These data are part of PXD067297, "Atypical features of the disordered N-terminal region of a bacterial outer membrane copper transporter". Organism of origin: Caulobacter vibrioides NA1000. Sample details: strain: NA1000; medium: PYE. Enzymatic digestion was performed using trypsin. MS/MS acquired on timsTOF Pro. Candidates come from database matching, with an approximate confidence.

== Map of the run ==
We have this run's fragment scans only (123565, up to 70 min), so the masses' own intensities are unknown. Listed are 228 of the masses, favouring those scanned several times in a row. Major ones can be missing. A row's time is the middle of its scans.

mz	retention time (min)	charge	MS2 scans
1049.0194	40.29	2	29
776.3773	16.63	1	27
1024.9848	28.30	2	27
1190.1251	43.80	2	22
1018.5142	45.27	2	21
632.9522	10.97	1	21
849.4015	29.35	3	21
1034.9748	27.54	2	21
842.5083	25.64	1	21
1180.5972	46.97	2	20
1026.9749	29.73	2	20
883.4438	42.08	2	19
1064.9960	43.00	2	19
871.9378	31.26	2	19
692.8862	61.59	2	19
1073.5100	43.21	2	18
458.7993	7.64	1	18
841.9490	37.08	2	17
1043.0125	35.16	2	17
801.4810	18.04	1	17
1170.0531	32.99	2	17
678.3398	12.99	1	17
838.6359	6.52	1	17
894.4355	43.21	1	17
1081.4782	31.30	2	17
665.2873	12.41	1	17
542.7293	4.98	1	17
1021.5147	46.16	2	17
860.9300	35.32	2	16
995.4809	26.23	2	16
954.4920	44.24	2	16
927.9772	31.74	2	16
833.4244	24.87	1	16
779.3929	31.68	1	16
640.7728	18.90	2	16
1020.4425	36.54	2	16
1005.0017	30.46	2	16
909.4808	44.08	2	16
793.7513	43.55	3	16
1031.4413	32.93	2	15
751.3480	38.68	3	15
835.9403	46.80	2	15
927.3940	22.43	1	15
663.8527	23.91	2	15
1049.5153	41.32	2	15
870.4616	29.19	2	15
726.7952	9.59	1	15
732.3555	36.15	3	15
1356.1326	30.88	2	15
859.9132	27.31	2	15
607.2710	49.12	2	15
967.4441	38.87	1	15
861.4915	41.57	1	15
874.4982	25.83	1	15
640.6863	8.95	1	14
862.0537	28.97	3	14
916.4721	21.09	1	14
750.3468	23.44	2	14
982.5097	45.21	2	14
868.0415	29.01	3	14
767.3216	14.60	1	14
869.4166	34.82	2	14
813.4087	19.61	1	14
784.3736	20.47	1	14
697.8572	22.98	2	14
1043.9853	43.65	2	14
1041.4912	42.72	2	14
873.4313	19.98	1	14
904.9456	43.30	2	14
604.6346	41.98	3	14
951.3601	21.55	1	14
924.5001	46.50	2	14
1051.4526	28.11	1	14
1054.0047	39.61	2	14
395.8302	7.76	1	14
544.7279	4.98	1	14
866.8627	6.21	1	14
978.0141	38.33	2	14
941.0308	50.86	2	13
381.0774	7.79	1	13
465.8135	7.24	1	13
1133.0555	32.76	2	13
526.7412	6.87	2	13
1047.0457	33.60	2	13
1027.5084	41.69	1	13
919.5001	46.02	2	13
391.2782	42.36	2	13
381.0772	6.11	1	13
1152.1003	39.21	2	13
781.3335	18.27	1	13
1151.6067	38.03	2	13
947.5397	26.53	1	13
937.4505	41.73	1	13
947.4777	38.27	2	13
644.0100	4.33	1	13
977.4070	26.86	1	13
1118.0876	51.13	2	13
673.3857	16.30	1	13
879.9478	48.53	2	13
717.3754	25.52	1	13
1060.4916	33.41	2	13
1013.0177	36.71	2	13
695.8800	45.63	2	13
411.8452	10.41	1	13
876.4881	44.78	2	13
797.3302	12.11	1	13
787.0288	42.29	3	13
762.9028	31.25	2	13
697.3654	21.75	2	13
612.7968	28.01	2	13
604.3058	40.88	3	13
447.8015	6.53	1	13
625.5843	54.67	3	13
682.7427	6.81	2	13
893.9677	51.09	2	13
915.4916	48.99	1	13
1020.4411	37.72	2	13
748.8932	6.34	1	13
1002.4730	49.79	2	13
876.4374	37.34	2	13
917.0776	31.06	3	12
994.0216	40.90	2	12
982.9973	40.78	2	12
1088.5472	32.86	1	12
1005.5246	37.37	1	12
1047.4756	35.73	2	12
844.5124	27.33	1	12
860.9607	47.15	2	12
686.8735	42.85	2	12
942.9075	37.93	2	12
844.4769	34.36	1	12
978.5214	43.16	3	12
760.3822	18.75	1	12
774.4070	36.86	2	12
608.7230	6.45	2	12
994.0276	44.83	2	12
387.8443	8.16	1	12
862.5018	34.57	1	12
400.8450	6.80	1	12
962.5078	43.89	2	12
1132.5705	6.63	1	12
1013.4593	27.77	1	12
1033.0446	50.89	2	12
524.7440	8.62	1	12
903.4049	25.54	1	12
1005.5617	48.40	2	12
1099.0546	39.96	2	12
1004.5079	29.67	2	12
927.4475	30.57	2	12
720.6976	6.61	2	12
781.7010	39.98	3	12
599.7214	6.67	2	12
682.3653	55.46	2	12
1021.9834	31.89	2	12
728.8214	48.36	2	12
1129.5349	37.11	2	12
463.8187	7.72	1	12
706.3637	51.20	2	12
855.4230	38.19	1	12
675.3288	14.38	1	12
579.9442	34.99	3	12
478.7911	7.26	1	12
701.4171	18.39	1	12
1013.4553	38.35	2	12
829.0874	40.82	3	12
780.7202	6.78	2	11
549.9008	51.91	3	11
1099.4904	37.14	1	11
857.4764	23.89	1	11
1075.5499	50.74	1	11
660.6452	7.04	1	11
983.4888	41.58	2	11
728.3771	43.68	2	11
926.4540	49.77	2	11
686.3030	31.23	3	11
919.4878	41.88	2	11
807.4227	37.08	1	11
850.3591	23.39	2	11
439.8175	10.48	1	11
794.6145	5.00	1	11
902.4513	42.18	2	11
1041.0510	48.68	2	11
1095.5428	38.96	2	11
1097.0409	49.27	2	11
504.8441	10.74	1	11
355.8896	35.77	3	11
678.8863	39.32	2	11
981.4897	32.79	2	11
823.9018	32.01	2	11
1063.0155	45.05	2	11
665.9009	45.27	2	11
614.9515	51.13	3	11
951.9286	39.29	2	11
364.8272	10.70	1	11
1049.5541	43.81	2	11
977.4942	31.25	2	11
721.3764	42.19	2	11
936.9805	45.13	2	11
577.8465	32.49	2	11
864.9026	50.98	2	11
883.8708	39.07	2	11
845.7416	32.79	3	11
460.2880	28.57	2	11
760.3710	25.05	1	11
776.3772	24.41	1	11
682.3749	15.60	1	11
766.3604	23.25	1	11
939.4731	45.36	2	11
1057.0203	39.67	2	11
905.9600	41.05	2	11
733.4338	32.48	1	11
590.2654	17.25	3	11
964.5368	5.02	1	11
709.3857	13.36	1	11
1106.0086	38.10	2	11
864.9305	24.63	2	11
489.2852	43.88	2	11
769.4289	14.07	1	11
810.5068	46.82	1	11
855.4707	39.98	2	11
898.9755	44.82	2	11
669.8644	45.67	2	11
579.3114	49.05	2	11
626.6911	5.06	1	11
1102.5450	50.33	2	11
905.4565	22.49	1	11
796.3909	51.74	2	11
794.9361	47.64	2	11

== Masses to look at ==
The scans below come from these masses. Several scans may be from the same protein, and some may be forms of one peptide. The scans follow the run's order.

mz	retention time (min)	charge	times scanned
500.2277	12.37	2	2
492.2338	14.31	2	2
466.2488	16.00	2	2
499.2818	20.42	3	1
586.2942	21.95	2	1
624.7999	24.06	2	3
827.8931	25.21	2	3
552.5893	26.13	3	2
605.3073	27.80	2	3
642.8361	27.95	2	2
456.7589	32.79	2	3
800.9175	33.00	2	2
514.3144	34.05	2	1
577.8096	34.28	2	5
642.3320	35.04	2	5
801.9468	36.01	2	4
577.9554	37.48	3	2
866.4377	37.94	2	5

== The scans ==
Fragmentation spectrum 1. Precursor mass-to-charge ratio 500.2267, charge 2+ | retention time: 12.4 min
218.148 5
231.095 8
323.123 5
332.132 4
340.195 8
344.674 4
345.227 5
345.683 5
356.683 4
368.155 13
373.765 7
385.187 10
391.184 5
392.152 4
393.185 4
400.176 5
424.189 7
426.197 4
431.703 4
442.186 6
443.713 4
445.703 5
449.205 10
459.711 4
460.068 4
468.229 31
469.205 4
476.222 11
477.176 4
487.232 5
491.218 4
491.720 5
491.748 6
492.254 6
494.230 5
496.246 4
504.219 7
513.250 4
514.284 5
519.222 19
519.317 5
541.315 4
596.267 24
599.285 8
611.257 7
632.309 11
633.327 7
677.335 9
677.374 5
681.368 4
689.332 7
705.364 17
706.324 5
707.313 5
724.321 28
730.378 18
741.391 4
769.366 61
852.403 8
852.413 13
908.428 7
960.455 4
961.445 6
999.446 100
Candidate: M(+15.99)KQDIHPD
Chance of being right: 0.99
From: Large ribosomal subunit protein bL31 (rpmE, B8H4M5)
Interpreted peaks:
- 231.095: y2
- 368.155: y3
- 596.267: y5
- 724.321: y6
- 852.413: y7
- 519.222: b4
- 632.309: b5
- 769.366: b6
- 385.187: b6(2+)
- 706.324: y6-H2O
- 707.313: y6-NH3
- 340.195: b3-CH4SO
- 705.364: b6-CH4SO
- 468.229: parent-CH4SO(2+)
- 491.218: parent-H2O(2+)
- 491.720: parent-NH3(2+)

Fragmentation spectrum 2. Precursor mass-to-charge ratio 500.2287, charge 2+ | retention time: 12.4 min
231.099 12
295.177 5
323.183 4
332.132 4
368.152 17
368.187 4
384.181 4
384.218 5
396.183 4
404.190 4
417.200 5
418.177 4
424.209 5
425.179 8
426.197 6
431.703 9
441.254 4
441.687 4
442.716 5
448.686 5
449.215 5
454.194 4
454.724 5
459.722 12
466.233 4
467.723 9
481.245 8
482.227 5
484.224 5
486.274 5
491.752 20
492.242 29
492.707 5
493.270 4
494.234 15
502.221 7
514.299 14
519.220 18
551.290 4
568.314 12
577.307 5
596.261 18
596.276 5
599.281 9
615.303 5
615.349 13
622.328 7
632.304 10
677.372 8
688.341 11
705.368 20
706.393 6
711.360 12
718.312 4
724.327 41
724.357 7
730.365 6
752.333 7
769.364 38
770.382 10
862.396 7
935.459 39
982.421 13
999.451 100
Same precursor as scan 1 and at about the same time. The peaks in common include scan 1's b4, b5, b6, y2, y3, y5 and y6.
Candidate: M(+15.99)KQDIHPD
Chance of being right: 0.99
From: Large ribosomal subunit protein bL31 (rpmE, B8H4M5)
Interpreted peaks:
- 231.099: y2
- 368.152: y3
- 481.245: y4
- 596.261: y5
- 724.327: y6
- 404.190: b3
- 519.220: b4
- 632.304: b5
- 769.364: b6
- 705.368: b6-CH4SO
- 752.333: b6-NH3
- 999.451: parent
- 494.234: internal-QDIH

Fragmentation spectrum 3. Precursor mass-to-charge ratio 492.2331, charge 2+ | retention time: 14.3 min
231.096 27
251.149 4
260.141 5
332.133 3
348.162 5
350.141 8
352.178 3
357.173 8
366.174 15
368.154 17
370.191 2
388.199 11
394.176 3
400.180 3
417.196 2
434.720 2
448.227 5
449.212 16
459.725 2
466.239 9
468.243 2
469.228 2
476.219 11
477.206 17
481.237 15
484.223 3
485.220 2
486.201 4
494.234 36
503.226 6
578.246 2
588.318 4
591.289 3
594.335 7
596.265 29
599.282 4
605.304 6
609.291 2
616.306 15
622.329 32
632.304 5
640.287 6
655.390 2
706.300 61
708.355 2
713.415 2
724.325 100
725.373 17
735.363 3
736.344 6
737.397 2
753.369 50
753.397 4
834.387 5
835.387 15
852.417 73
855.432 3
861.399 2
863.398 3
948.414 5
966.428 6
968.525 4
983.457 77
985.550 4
Relative to scan 1, the neutral mass is about 15.99 Da lighter. Recurring here: scan 1's y2, y3, y5, y6 and y7. Shifted by that mass: that scan's b4 to 503.226, b6 to 753.369.
Candidate: MKQDIHPD
Chance of being right: 0.99
From: Large ribosomal subunit protein bL31 (rpmE, B8H4M5)
Interpreted peaks:
- 231.096: y2
- 368.154: y3
- 481.237: y4
- 596.265: y5
- 724.325: y6
- 852.417: y7
- 260.141: b2
- 388.199: b3
- 503.226: b4
- 616.306: b5
- 753.369: b6
- 350.141: y3-H2O
- 835.387: y7-NH3
- 370.191: b3-H2O
- 485.220: b4-H2O
- 486.201: b4-NH3
- 599.282: b5-NH3
- 735.363: b6-H2O
- 736.344: b6-NH3
- 417.196: b7-NH3(2+)
- 588.318: a5
- 725.373: a6
- 983.457: parent
- 251.149: internal-IH
- 357.173: internal-QDI
- 366.174: internal-DIH
- 494.234: internal-QDIH

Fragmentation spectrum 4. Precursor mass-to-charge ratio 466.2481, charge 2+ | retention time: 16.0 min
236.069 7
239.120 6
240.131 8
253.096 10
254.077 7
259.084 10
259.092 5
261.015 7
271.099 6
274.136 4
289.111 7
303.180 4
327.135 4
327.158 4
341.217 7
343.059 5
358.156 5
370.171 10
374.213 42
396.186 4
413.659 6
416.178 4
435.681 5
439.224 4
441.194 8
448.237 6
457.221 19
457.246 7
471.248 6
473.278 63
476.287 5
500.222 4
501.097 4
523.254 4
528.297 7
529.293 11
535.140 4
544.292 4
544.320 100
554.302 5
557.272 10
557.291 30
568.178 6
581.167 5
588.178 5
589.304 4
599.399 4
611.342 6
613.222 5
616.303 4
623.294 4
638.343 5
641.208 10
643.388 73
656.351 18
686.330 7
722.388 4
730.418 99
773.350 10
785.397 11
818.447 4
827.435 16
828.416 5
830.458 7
Candidate: NSSVAVAAGR
Chance of being right: 0.99
From: Iron-regulated outer membrane virulence protein (CCNA_01196, A0A0H3C8V7)
Interpreted peaks:
- 303.180: y3
- 374.213: y4
- 473.278: y5
- 544.320: y6
- 643.388: y7
- 730.418: y8
- 289.111: b3
- 271.099: b3-H2O
- 370.171: b4-H2O
- 457.246: parent-H2O(2+)
- 341.217: internal-VAVA

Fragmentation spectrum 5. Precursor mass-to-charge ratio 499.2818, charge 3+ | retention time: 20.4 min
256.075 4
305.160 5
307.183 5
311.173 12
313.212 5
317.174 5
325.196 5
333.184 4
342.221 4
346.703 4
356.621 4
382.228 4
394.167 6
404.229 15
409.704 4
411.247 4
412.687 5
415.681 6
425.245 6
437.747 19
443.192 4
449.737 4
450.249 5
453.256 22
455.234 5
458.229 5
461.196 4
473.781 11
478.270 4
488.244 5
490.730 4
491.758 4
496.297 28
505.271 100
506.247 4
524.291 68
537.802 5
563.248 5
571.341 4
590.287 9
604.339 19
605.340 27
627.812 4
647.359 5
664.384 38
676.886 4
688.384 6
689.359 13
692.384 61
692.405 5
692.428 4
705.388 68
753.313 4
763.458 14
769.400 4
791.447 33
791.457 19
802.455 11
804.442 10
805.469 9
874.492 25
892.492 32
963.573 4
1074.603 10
Candidate: RPAQAPAVTVTAGTR
Chance of being right: 0.99
From: Iron-regulated outer membrane virulence protein (CCNA_01196, A0A0H3C8V7)
Interpreted peaks:
- 333.184: y3
- 404.229: y4
- 505.271: y5
- 604.339: y6
- 705.388: y7
- 804.442: y8
- 325.196: b3
- 453.256: b4
- 524.291: b5
- 311.173: b6(2+)
- 692.384: b7
- 791.447: b8
- 892.492: b9
- 496.297: b10(2+)
- 488.244: y5-NH3
- 478.270: y10-NH3(2+)
- 307.183: b3-H2O
- 874.492: b9-H2O
- 437.747: b9-H2O(2+)
- 1074.603: b11-H2O
- 537.802: b11-H2O(2+)
- 664.384: a7
- 763.458: a8

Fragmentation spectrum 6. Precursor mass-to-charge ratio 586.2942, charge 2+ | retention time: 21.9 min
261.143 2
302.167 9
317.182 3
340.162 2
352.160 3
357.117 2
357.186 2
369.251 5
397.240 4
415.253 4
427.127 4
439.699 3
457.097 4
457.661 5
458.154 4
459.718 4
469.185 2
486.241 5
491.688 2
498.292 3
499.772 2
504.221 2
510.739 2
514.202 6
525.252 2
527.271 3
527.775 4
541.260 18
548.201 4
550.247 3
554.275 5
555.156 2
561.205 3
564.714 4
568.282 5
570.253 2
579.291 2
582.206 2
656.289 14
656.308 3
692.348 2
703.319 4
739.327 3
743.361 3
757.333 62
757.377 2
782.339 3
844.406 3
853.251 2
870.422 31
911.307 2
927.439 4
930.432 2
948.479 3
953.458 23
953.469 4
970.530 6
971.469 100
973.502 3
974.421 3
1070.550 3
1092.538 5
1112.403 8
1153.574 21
Candidate: TVTLTDGSSYK
Chance of being right: 0.99
From: Large ribosomal subunit protein bL31 (rpmE, B8H4M5)
Interpreted peaks:
- 541.260: y5
- 656.289: y6
- 757.333: y7
- 870.422: y8
- 971.469: y9
- 486.241: y9(2+)
- 1070.550: y10
- 302.167: b3
- 415.253: b4
- 739.327: y7-H2O
- 953.458: y9-H2O
- 397.240: b4-H2O
- 498.292: b5-H2O
- 757.377: b8-H2O
- 844.406: b9-H2O

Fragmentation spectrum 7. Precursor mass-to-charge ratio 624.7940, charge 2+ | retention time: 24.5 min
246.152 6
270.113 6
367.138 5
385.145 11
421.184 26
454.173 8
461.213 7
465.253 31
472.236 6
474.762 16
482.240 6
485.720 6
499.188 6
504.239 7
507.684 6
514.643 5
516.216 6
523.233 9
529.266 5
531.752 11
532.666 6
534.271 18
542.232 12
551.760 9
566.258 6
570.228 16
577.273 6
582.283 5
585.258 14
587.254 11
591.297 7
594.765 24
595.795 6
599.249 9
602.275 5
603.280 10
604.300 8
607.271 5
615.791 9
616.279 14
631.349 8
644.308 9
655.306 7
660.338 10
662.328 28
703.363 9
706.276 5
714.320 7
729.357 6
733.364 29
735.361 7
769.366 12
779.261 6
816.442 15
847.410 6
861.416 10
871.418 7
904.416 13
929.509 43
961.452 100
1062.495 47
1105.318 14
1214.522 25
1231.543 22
Candidate: WTGGNAQLMDR
Chance of being right: 0.99
From: Large ribosomal subunit protein bL31 (rpmE, B8H4M5)
Interpreted peaks:
- 421.184: y3
- 534.271: y4
- 662.328: y5
- 733.364: y6
- 847.410: y7
- 904.416: y8
- 961.452: y9
- 1062.495: y10
- 531.752: y10(2+)
- 516.216: b5
- 587.254: b6
- 644.308: y5-H2O
- 523.233: y10-NH3(2+)
- 499.188: b5-NH3
- 570.228: b6-NH3
- 615.791: parent-H2O(2+)
- 616.279: parent-NH3(2+)

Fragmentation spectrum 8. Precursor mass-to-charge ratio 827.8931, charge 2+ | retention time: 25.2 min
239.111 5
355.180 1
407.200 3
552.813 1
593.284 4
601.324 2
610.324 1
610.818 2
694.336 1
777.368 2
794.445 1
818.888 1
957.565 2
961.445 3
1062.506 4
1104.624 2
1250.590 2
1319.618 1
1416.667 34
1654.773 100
Candidate: THPAWTGGNAQLMDR
Chance of being right: 0.90
From: Large ribosomal subunit protein bL31 (rpmE, B8H4M5)
Interpreted peaks:
- 961.445: y9
- 1062.506: y10
- 1319.618: y12
- 1416.667: y13
- 777.368: y14(2+)
- 239.111: b2
- 407.200: b4
- 593.284: b5
- 694.336: b6
- 818.888: parent-H2O(2+)
- 1654.773: parent
- 355.180: internal-PAW

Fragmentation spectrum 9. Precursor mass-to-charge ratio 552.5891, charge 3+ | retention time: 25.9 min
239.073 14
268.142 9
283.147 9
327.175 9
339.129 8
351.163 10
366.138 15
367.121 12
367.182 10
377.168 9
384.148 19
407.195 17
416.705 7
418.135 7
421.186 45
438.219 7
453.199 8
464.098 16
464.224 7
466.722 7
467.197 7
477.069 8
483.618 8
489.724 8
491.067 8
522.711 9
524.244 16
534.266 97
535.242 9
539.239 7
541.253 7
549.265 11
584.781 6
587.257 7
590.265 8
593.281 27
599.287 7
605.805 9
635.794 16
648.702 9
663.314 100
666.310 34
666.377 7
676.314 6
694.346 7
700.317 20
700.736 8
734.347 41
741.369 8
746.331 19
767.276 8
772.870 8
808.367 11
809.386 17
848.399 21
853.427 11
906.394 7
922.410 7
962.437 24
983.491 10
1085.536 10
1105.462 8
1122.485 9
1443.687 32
Candidate: THPAWTGGNAQ(+0.98)LMDR
Chance of being right: 0.99
From: Large ribosomal subunit protein bL31 (rpmE, B8H4M5)
Interpreted peaks:
- 421.186: y3
- 534.266: y4
- 663.314: y5
- 734.347: y6
- 848.399: y7
- 962.437: y9
- 593.281: b5
- 808.367: b8
- 922.410: b9
- 1122.485: b11
- 700.317: y13-H2O(2+)
- 676.314: b6-H2O
- 453.199: b9-NH3(2+)
- 1105.462: b11-NH3

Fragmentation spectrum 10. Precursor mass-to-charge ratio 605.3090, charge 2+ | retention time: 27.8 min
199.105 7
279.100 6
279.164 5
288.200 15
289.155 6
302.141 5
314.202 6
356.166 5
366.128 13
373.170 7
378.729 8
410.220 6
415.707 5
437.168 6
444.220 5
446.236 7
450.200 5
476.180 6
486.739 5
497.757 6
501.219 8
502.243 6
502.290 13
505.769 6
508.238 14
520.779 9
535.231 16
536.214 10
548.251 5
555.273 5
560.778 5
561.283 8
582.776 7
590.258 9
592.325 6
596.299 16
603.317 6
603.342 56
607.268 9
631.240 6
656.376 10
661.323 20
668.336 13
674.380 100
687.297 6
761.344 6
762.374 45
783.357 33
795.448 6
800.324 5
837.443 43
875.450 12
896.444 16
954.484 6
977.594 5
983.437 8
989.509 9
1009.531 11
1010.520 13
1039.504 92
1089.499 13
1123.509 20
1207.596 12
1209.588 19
Candidate: DVTGYAESVLR
Chance of being right: 0.60
Could also be: something else, probability 0.40
From: PAS-family GGDEF/EAL protein (CCNA_00692, A0A0H3C5D0), if the peptide is right
Interpreted peaks:
- 288.200: y2
- 603.342: y5
- 674.380: y6
- 837.443: y7
- 373.170: b4
- 607.268: b6
- 410.220: y7-H2O(2+)
- 596.299: parent-H2O(2+)

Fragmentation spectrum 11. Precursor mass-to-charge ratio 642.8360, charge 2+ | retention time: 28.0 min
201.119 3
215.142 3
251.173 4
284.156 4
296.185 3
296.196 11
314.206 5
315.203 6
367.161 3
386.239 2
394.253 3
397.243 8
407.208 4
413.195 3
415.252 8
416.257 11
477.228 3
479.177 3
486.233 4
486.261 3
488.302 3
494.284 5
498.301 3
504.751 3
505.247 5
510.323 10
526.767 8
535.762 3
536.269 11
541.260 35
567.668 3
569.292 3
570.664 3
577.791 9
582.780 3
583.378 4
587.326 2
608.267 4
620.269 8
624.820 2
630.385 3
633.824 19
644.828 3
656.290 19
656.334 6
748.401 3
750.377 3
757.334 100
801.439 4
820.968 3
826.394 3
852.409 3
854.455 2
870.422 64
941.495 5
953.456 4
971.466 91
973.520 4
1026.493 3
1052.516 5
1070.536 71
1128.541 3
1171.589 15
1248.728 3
Relative to scan 6, the neutral mass is about 113.08 Da heavier. Recurring here: scan 6's y5, y6, y7, y8, y9, y9(2+) and y10. Moved by the same mass: scan 6's b3 to 415.252 (b4 here).
Candidate: ITVTLTDGSSYK
Chance of being right: 0.99
From: Large ribosomal subunit protein bL31 (rpmE, B8H4M5)
Interpreted peaks:
- 541.260: y5
- 656.290: y6
- 757.334: y7
- 870.422: y8
- 971.466: y9
- 486.233: y9(2+)
- 1070.536: y10
- 535.762: y10(2+)
- 1171.589: y11
- 215.142: b2
- 314.206: b3
- 415.252: b4
- 801.439: b8
- 852.409: y8-H2O
- 953.456: y9-H2O
- 477.228: y9-H2O(2+)
- 1052.516: y10-H2O
- 526.767: y10-H2O(2+)
- 577.791: y11-NH3(2+)
- 296.196: b3-H2O
- 397.243: b4-H2O
- 510.323: b5-H2O
- 633.824: parent-H2O(2+)

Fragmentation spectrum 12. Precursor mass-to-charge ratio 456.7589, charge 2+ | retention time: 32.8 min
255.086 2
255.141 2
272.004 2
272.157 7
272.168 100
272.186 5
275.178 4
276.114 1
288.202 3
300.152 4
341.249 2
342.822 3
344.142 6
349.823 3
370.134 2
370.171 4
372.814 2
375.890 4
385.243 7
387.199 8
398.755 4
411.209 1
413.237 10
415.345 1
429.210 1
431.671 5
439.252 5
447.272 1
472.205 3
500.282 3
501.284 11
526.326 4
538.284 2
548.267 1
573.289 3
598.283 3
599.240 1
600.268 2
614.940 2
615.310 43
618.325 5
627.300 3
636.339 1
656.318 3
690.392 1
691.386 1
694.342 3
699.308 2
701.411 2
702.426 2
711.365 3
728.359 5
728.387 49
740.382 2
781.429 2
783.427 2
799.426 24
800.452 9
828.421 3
Candidate: LALDIDPR
Chance of being right: 0.99
From: Large ribosomal subunit protein bL31 (rpmE, B8H4M5)
Interpreted peaks:
- 272.168: y2
- 387.199: y3
- 500.282: y4
- 615.310: y5
- 728.387: y6
- 799.426: y7
- 413.237: b4
- 526.326: b5
- 255.141: y2-NH3
- 370.171: y3-NH3
- 598.283: y5-NH3
- 711.365: y6-NH3
- 781.429: y7-H2O
- 385.243: a4
- 300.152: internal-ALD
- 344.142: internal-DID

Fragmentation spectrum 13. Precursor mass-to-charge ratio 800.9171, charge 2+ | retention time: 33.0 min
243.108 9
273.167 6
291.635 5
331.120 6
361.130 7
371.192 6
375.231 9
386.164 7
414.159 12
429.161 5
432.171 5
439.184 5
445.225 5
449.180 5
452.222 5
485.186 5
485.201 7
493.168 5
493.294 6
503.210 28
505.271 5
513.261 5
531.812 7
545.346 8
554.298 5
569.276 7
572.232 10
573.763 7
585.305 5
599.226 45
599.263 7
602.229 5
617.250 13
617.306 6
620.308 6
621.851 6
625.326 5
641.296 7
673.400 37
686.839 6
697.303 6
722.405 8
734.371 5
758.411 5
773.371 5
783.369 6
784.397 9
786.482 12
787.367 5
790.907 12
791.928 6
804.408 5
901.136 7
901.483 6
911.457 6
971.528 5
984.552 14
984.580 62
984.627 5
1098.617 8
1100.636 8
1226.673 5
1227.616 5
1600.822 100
Candidate: TGSDAANPTIQGLSLR
Chance of being right: 0.99
From: Iron-regulated outer membrane virulence protein (CCNA_01196, A0A0H3C8V7)
Interpreted peaks:
- 375.231: y3
- 545.346: y5
- 673.400: y6
- 786.482: y7
- 984.580: y9
- 1098.617: y10
- 361.130: b4
- 432.171: b5
- 503.210: b6
- 617.250: b7
- 414.159: b5-H2O
- 485.201: b6-H2O
- 791.928: parent-H2O(2+)
- 1600.822: parent

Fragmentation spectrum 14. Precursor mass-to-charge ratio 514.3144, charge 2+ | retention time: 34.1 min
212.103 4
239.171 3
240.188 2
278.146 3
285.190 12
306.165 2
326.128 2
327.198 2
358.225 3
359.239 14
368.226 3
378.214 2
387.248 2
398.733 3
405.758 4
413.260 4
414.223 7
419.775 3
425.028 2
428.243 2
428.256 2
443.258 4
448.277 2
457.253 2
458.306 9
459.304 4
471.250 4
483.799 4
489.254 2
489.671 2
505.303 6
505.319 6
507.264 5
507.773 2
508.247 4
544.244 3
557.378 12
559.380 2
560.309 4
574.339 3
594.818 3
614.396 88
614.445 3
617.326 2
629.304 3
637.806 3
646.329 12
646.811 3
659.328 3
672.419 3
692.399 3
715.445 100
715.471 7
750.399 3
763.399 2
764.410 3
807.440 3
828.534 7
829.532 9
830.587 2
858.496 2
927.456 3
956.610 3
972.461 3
Candidate: AGALTGVVALR
Chance of being right: 0.99
From: Iron-regulated outer membrane virulence protein (CCNA_01196, A0A0H3C8V7)
Interpreted peaks:
- 359.239: y3
- 458.306: y4
- 557.378: y5
- 614.396: y6
- 715.445: y7
- 358.225: y7(2+)
- 828.534: y8
- 471.250: b6
- 405.758: y8-H2O(2+)
- 443.258: a6
- 505.303: parent-H2O(2+)

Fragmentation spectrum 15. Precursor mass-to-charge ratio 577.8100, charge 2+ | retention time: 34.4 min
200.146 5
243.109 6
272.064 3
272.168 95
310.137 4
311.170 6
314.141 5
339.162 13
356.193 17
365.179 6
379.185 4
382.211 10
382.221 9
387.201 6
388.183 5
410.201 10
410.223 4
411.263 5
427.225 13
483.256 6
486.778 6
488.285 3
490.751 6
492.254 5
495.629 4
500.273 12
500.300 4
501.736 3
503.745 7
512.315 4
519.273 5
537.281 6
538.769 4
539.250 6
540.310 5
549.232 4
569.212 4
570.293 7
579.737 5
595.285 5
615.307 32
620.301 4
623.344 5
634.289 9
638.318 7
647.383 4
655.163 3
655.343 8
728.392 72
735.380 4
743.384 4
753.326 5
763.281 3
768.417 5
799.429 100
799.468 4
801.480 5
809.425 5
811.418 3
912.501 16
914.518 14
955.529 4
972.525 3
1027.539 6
Relative to scan 12, this peptide measures about 242.10 Da heavier. Shared peaks include scan 12's y2, y3, y5, y6 and y7. Shifted by that mass: scan 12's b4 to 655.343 (b7 here), b5 to 768.417 (b8 here).
Candidate: GANLALDIDPR
Chance of being right: 0.99
From: Large ribosomal subunit protein bL31 (rpmE, B8H4M5)
Interpreted peaks:
- 272.168: y2
- 387.201: y3
- 615.307: y5
- 728.392: y6
- 799.429: y7
- 912.501: y8
- 243.109: b3
- 356.193: b4
- 427.225: b5
- 540.310: b6
- 655.343: b7
- 768.417: b8
- 483.256: y4-NH3
- 339.162: b4-NH3
- 410.201: b5-NH3
- 638.318: b7-NH3
- 512.315: a6

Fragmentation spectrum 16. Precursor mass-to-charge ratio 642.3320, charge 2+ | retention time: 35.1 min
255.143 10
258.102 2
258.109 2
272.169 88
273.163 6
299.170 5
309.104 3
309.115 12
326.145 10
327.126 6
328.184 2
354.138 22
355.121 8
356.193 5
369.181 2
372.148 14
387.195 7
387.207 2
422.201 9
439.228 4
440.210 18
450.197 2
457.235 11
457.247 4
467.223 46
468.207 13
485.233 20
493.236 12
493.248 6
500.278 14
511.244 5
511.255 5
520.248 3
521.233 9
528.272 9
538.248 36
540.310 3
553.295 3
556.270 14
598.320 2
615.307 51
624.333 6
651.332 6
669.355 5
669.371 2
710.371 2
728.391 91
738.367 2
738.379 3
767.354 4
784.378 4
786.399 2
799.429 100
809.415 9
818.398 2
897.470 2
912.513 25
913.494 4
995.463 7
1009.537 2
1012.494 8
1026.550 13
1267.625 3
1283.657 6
Compared with scan 15, this peptide measures about 129.04 Da heavier. The peaks in common include scan 15's y2, y3, y5, y6, y7 and y8. Moved by the same mass: scan 15's b3 to 372.148 (b4 here), b4 to 485.233 (b5 here), b5 to 556.270 (b6 here), b6 to 669.355 (b7 here), b7 to 784.378 (b8 here).
Candidate: EGANLALDIDPR
Chance of being right: 0.99
From: Large ribosomal subunit protein bL31 (rpmE, B8H4M5)
Interpreted peaks:
- 272.169: y2
- 387.195: y3
- 500.278: y4
- 615.307: y5
- 728.391: y6
- 799.429: y7
- 912.513: y8
- 1026.550: y9
- 258.109: b3
- 372.148: b4
- 485.233: b5
- 556.270: b6
- 669.355: b7
- 784.378: b8
- 897.470: b9
- 1012.494: b10
- 255.143: y2-NH3
- 369.181: y3-H2O
- 710.371: y6-H2O
- 356.193: y6-NH3(2+)
- 1009.537: y9-NH3
- 354.138: b4-H2O
- 355.121: b4-NH3
- 467.223: b5-H2O
- 468.207: b5-NH3
- 767.354: b8-NH3
- 995.463: b10-NH3
- 457.235: a5
- 528.272: a6
- 1283.657: parent
- 299.170: internal-ANL

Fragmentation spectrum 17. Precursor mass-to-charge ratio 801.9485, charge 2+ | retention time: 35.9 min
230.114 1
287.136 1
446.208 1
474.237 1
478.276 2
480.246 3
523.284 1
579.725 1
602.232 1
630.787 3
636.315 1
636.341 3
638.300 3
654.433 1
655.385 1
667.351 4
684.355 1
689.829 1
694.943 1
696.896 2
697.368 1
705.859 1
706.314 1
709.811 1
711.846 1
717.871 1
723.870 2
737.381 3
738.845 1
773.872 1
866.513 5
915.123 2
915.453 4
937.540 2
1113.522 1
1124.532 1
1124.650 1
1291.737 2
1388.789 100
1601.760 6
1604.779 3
Candidate: unidentified

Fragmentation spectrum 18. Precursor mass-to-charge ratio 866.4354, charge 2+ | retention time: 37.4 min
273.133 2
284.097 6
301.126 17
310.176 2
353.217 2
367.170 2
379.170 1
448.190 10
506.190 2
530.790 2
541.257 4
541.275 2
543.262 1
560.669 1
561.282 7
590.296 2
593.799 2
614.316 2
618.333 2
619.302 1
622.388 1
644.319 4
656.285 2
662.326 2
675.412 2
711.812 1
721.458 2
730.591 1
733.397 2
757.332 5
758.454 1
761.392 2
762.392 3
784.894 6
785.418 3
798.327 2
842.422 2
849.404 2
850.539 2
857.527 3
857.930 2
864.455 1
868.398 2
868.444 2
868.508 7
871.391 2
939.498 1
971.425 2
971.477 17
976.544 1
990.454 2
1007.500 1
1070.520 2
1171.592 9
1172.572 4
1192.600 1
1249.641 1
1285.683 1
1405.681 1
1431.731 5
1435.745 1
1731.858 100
Against scan 11, this peptide measures about 447.20 Da heavier. Recurring here: scan 11's y5, y6, y7, y9, y10 and y11. Moved by the same mass: that scan's b2 to 662.326 (b5 here), b3 to 761.392 (b6 here).
Candidate: YHFITVTLTDGSSYK
Chance of being right: 0.99
From: Large ribosomal subunit protein bL31 (rpmE, B8H4M5)
Interpreted peaks:
- 310.176: y2
- 541.257: y5
- 656.285: y6
- 757.332: y7
- 379.170: y7(2+)
- 971.477: y9
- 1070.520: y10
- 1171.592: y11
- 1431.731: y13
- 784.894: y14(2+)
- 301.126: b2
- 448.190: b3
- 561.282: b4
- 662.326: b5
- 761.392: b6
- 543.262: b4-H2O
- 644.319: b5-H2O
- 273.133: a2
- 733.397: a6
- 857.930: parent-NH3(2+)
- 1731.858: parent

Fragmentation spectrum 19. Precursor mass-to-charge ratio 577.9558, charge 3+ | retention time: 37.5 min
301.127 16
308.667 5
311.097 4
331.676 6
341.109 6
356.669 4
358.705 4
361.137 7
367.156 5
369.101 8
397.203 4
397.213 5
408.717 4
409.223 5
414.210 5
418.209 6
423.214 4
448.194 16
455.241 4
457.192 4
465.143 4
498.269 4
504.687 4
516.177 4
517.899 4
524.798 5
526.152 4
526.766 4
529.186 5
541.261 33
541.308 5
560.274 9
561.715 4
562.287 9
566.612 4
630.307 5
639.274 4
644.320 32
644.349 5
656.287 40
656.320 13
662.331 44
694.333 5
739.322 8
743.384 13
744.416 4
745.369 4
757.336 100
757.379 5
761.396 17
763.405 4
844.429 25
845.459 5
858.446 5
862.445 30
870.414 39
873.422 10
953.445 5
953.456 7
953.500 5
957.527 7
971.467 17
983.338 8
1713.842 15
The same neutral mass as scan 18, at another charge and at about the same time. Shared peaks include that scan's b2, b3, b5, b6, y5, y6, y7 and y9.
Candidate: YHFITVTLTDGSSYK
Chance of being right: 0.99
From: Large ribosomal subunit protein bL31 (rpmE, B8H4M5)
Interpreted peaks:
- 541.261: y5
- 656.287: y6
- 757.336: y7
- 870.414: y8
- 971.467: y9
- 301.127: b2
- 448.194: b3
- 662.331: b5
- 761.396: b6
- 862.445: b7
- 739.322: y7-H2O
- 953.456: y9-H2O
- 526.766: y10-H2O(2+)
- 644.320: b5-H2O
- 743.384: b6-H2O
- 844.429: b7-H2O
- 957.527: b8-H2O
- 361.137: internal-TDGS

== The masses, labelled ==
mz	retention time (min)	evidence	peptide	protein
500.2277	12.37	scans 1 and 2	M(+15.99)KQDIHPD	rpmE
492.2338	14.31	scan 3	MKQDIHPD	rpmE
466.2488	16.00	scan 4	NSSVAVAAGR	Iron-regulated outer membrane virulence protein (A0A0H3C8V7)
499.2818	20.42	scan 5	RPAQAPAVTVTAGTR	Iron-regulated outer membrane virulence protein (A0A0H3C8V7)
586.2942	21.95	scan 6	TVTLTDGSSYK	rpmE
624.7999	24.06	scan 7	WTGGNAQLMDR	rpmE
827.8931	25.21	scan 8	THPAWTGGNAQLMDR	rpmE
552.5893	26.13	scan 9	THPAWTGGNAQ(+0.98)LMDR	rpmE
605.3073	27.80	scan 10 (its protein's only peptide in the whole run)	DVTGYAESVLR (uncertain)	PAS-family GGDEF/EAL protein (A0A0H3C5D0), if the peptide is right (rests on one peptide)
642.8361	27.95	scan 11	ITVTLTDGSSYK	rpmE
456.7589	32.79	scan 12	LALDIDPR	rpmE
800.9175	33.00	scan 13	TGSDAANPTIQGLSLR	Iron-regulated outer membrane virulence protein (A0A0H3C8V7)
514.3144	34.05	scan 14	AGALTGVVALR	Iron-regulated outer membrane virulence protein (A0A0H3C8V7)
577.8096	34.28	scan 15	GANLALDIDPR	rpmE
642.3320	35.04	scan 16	EGANLALDIDPR	rpmE
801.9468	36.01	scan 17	no label	-
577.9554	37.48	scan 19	YHFITVTLTDGSSYK	rpmE
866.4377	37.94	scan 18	YHFITVTLTDGSSYK	rpmE

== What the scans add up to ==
- Scans 1, 2, 3, 6, 7, 8, 9, 11, 12, 15, 16, 18 and 19: 9 peptides of Large ribosomal subunit protein bL31 (rpmE, B8H4M5). These scans cover residues 1-23 and 31-57 of its 76 residues.
- Scans 4, 5, 13 and 14: 4 peptides of Iron-regulated outer membrane virulence protein (CCNA_01196, A0A0H3C8V7). These scans cover residues 61-76, 129-139, 267-276 and 558-572 of its 659 residues.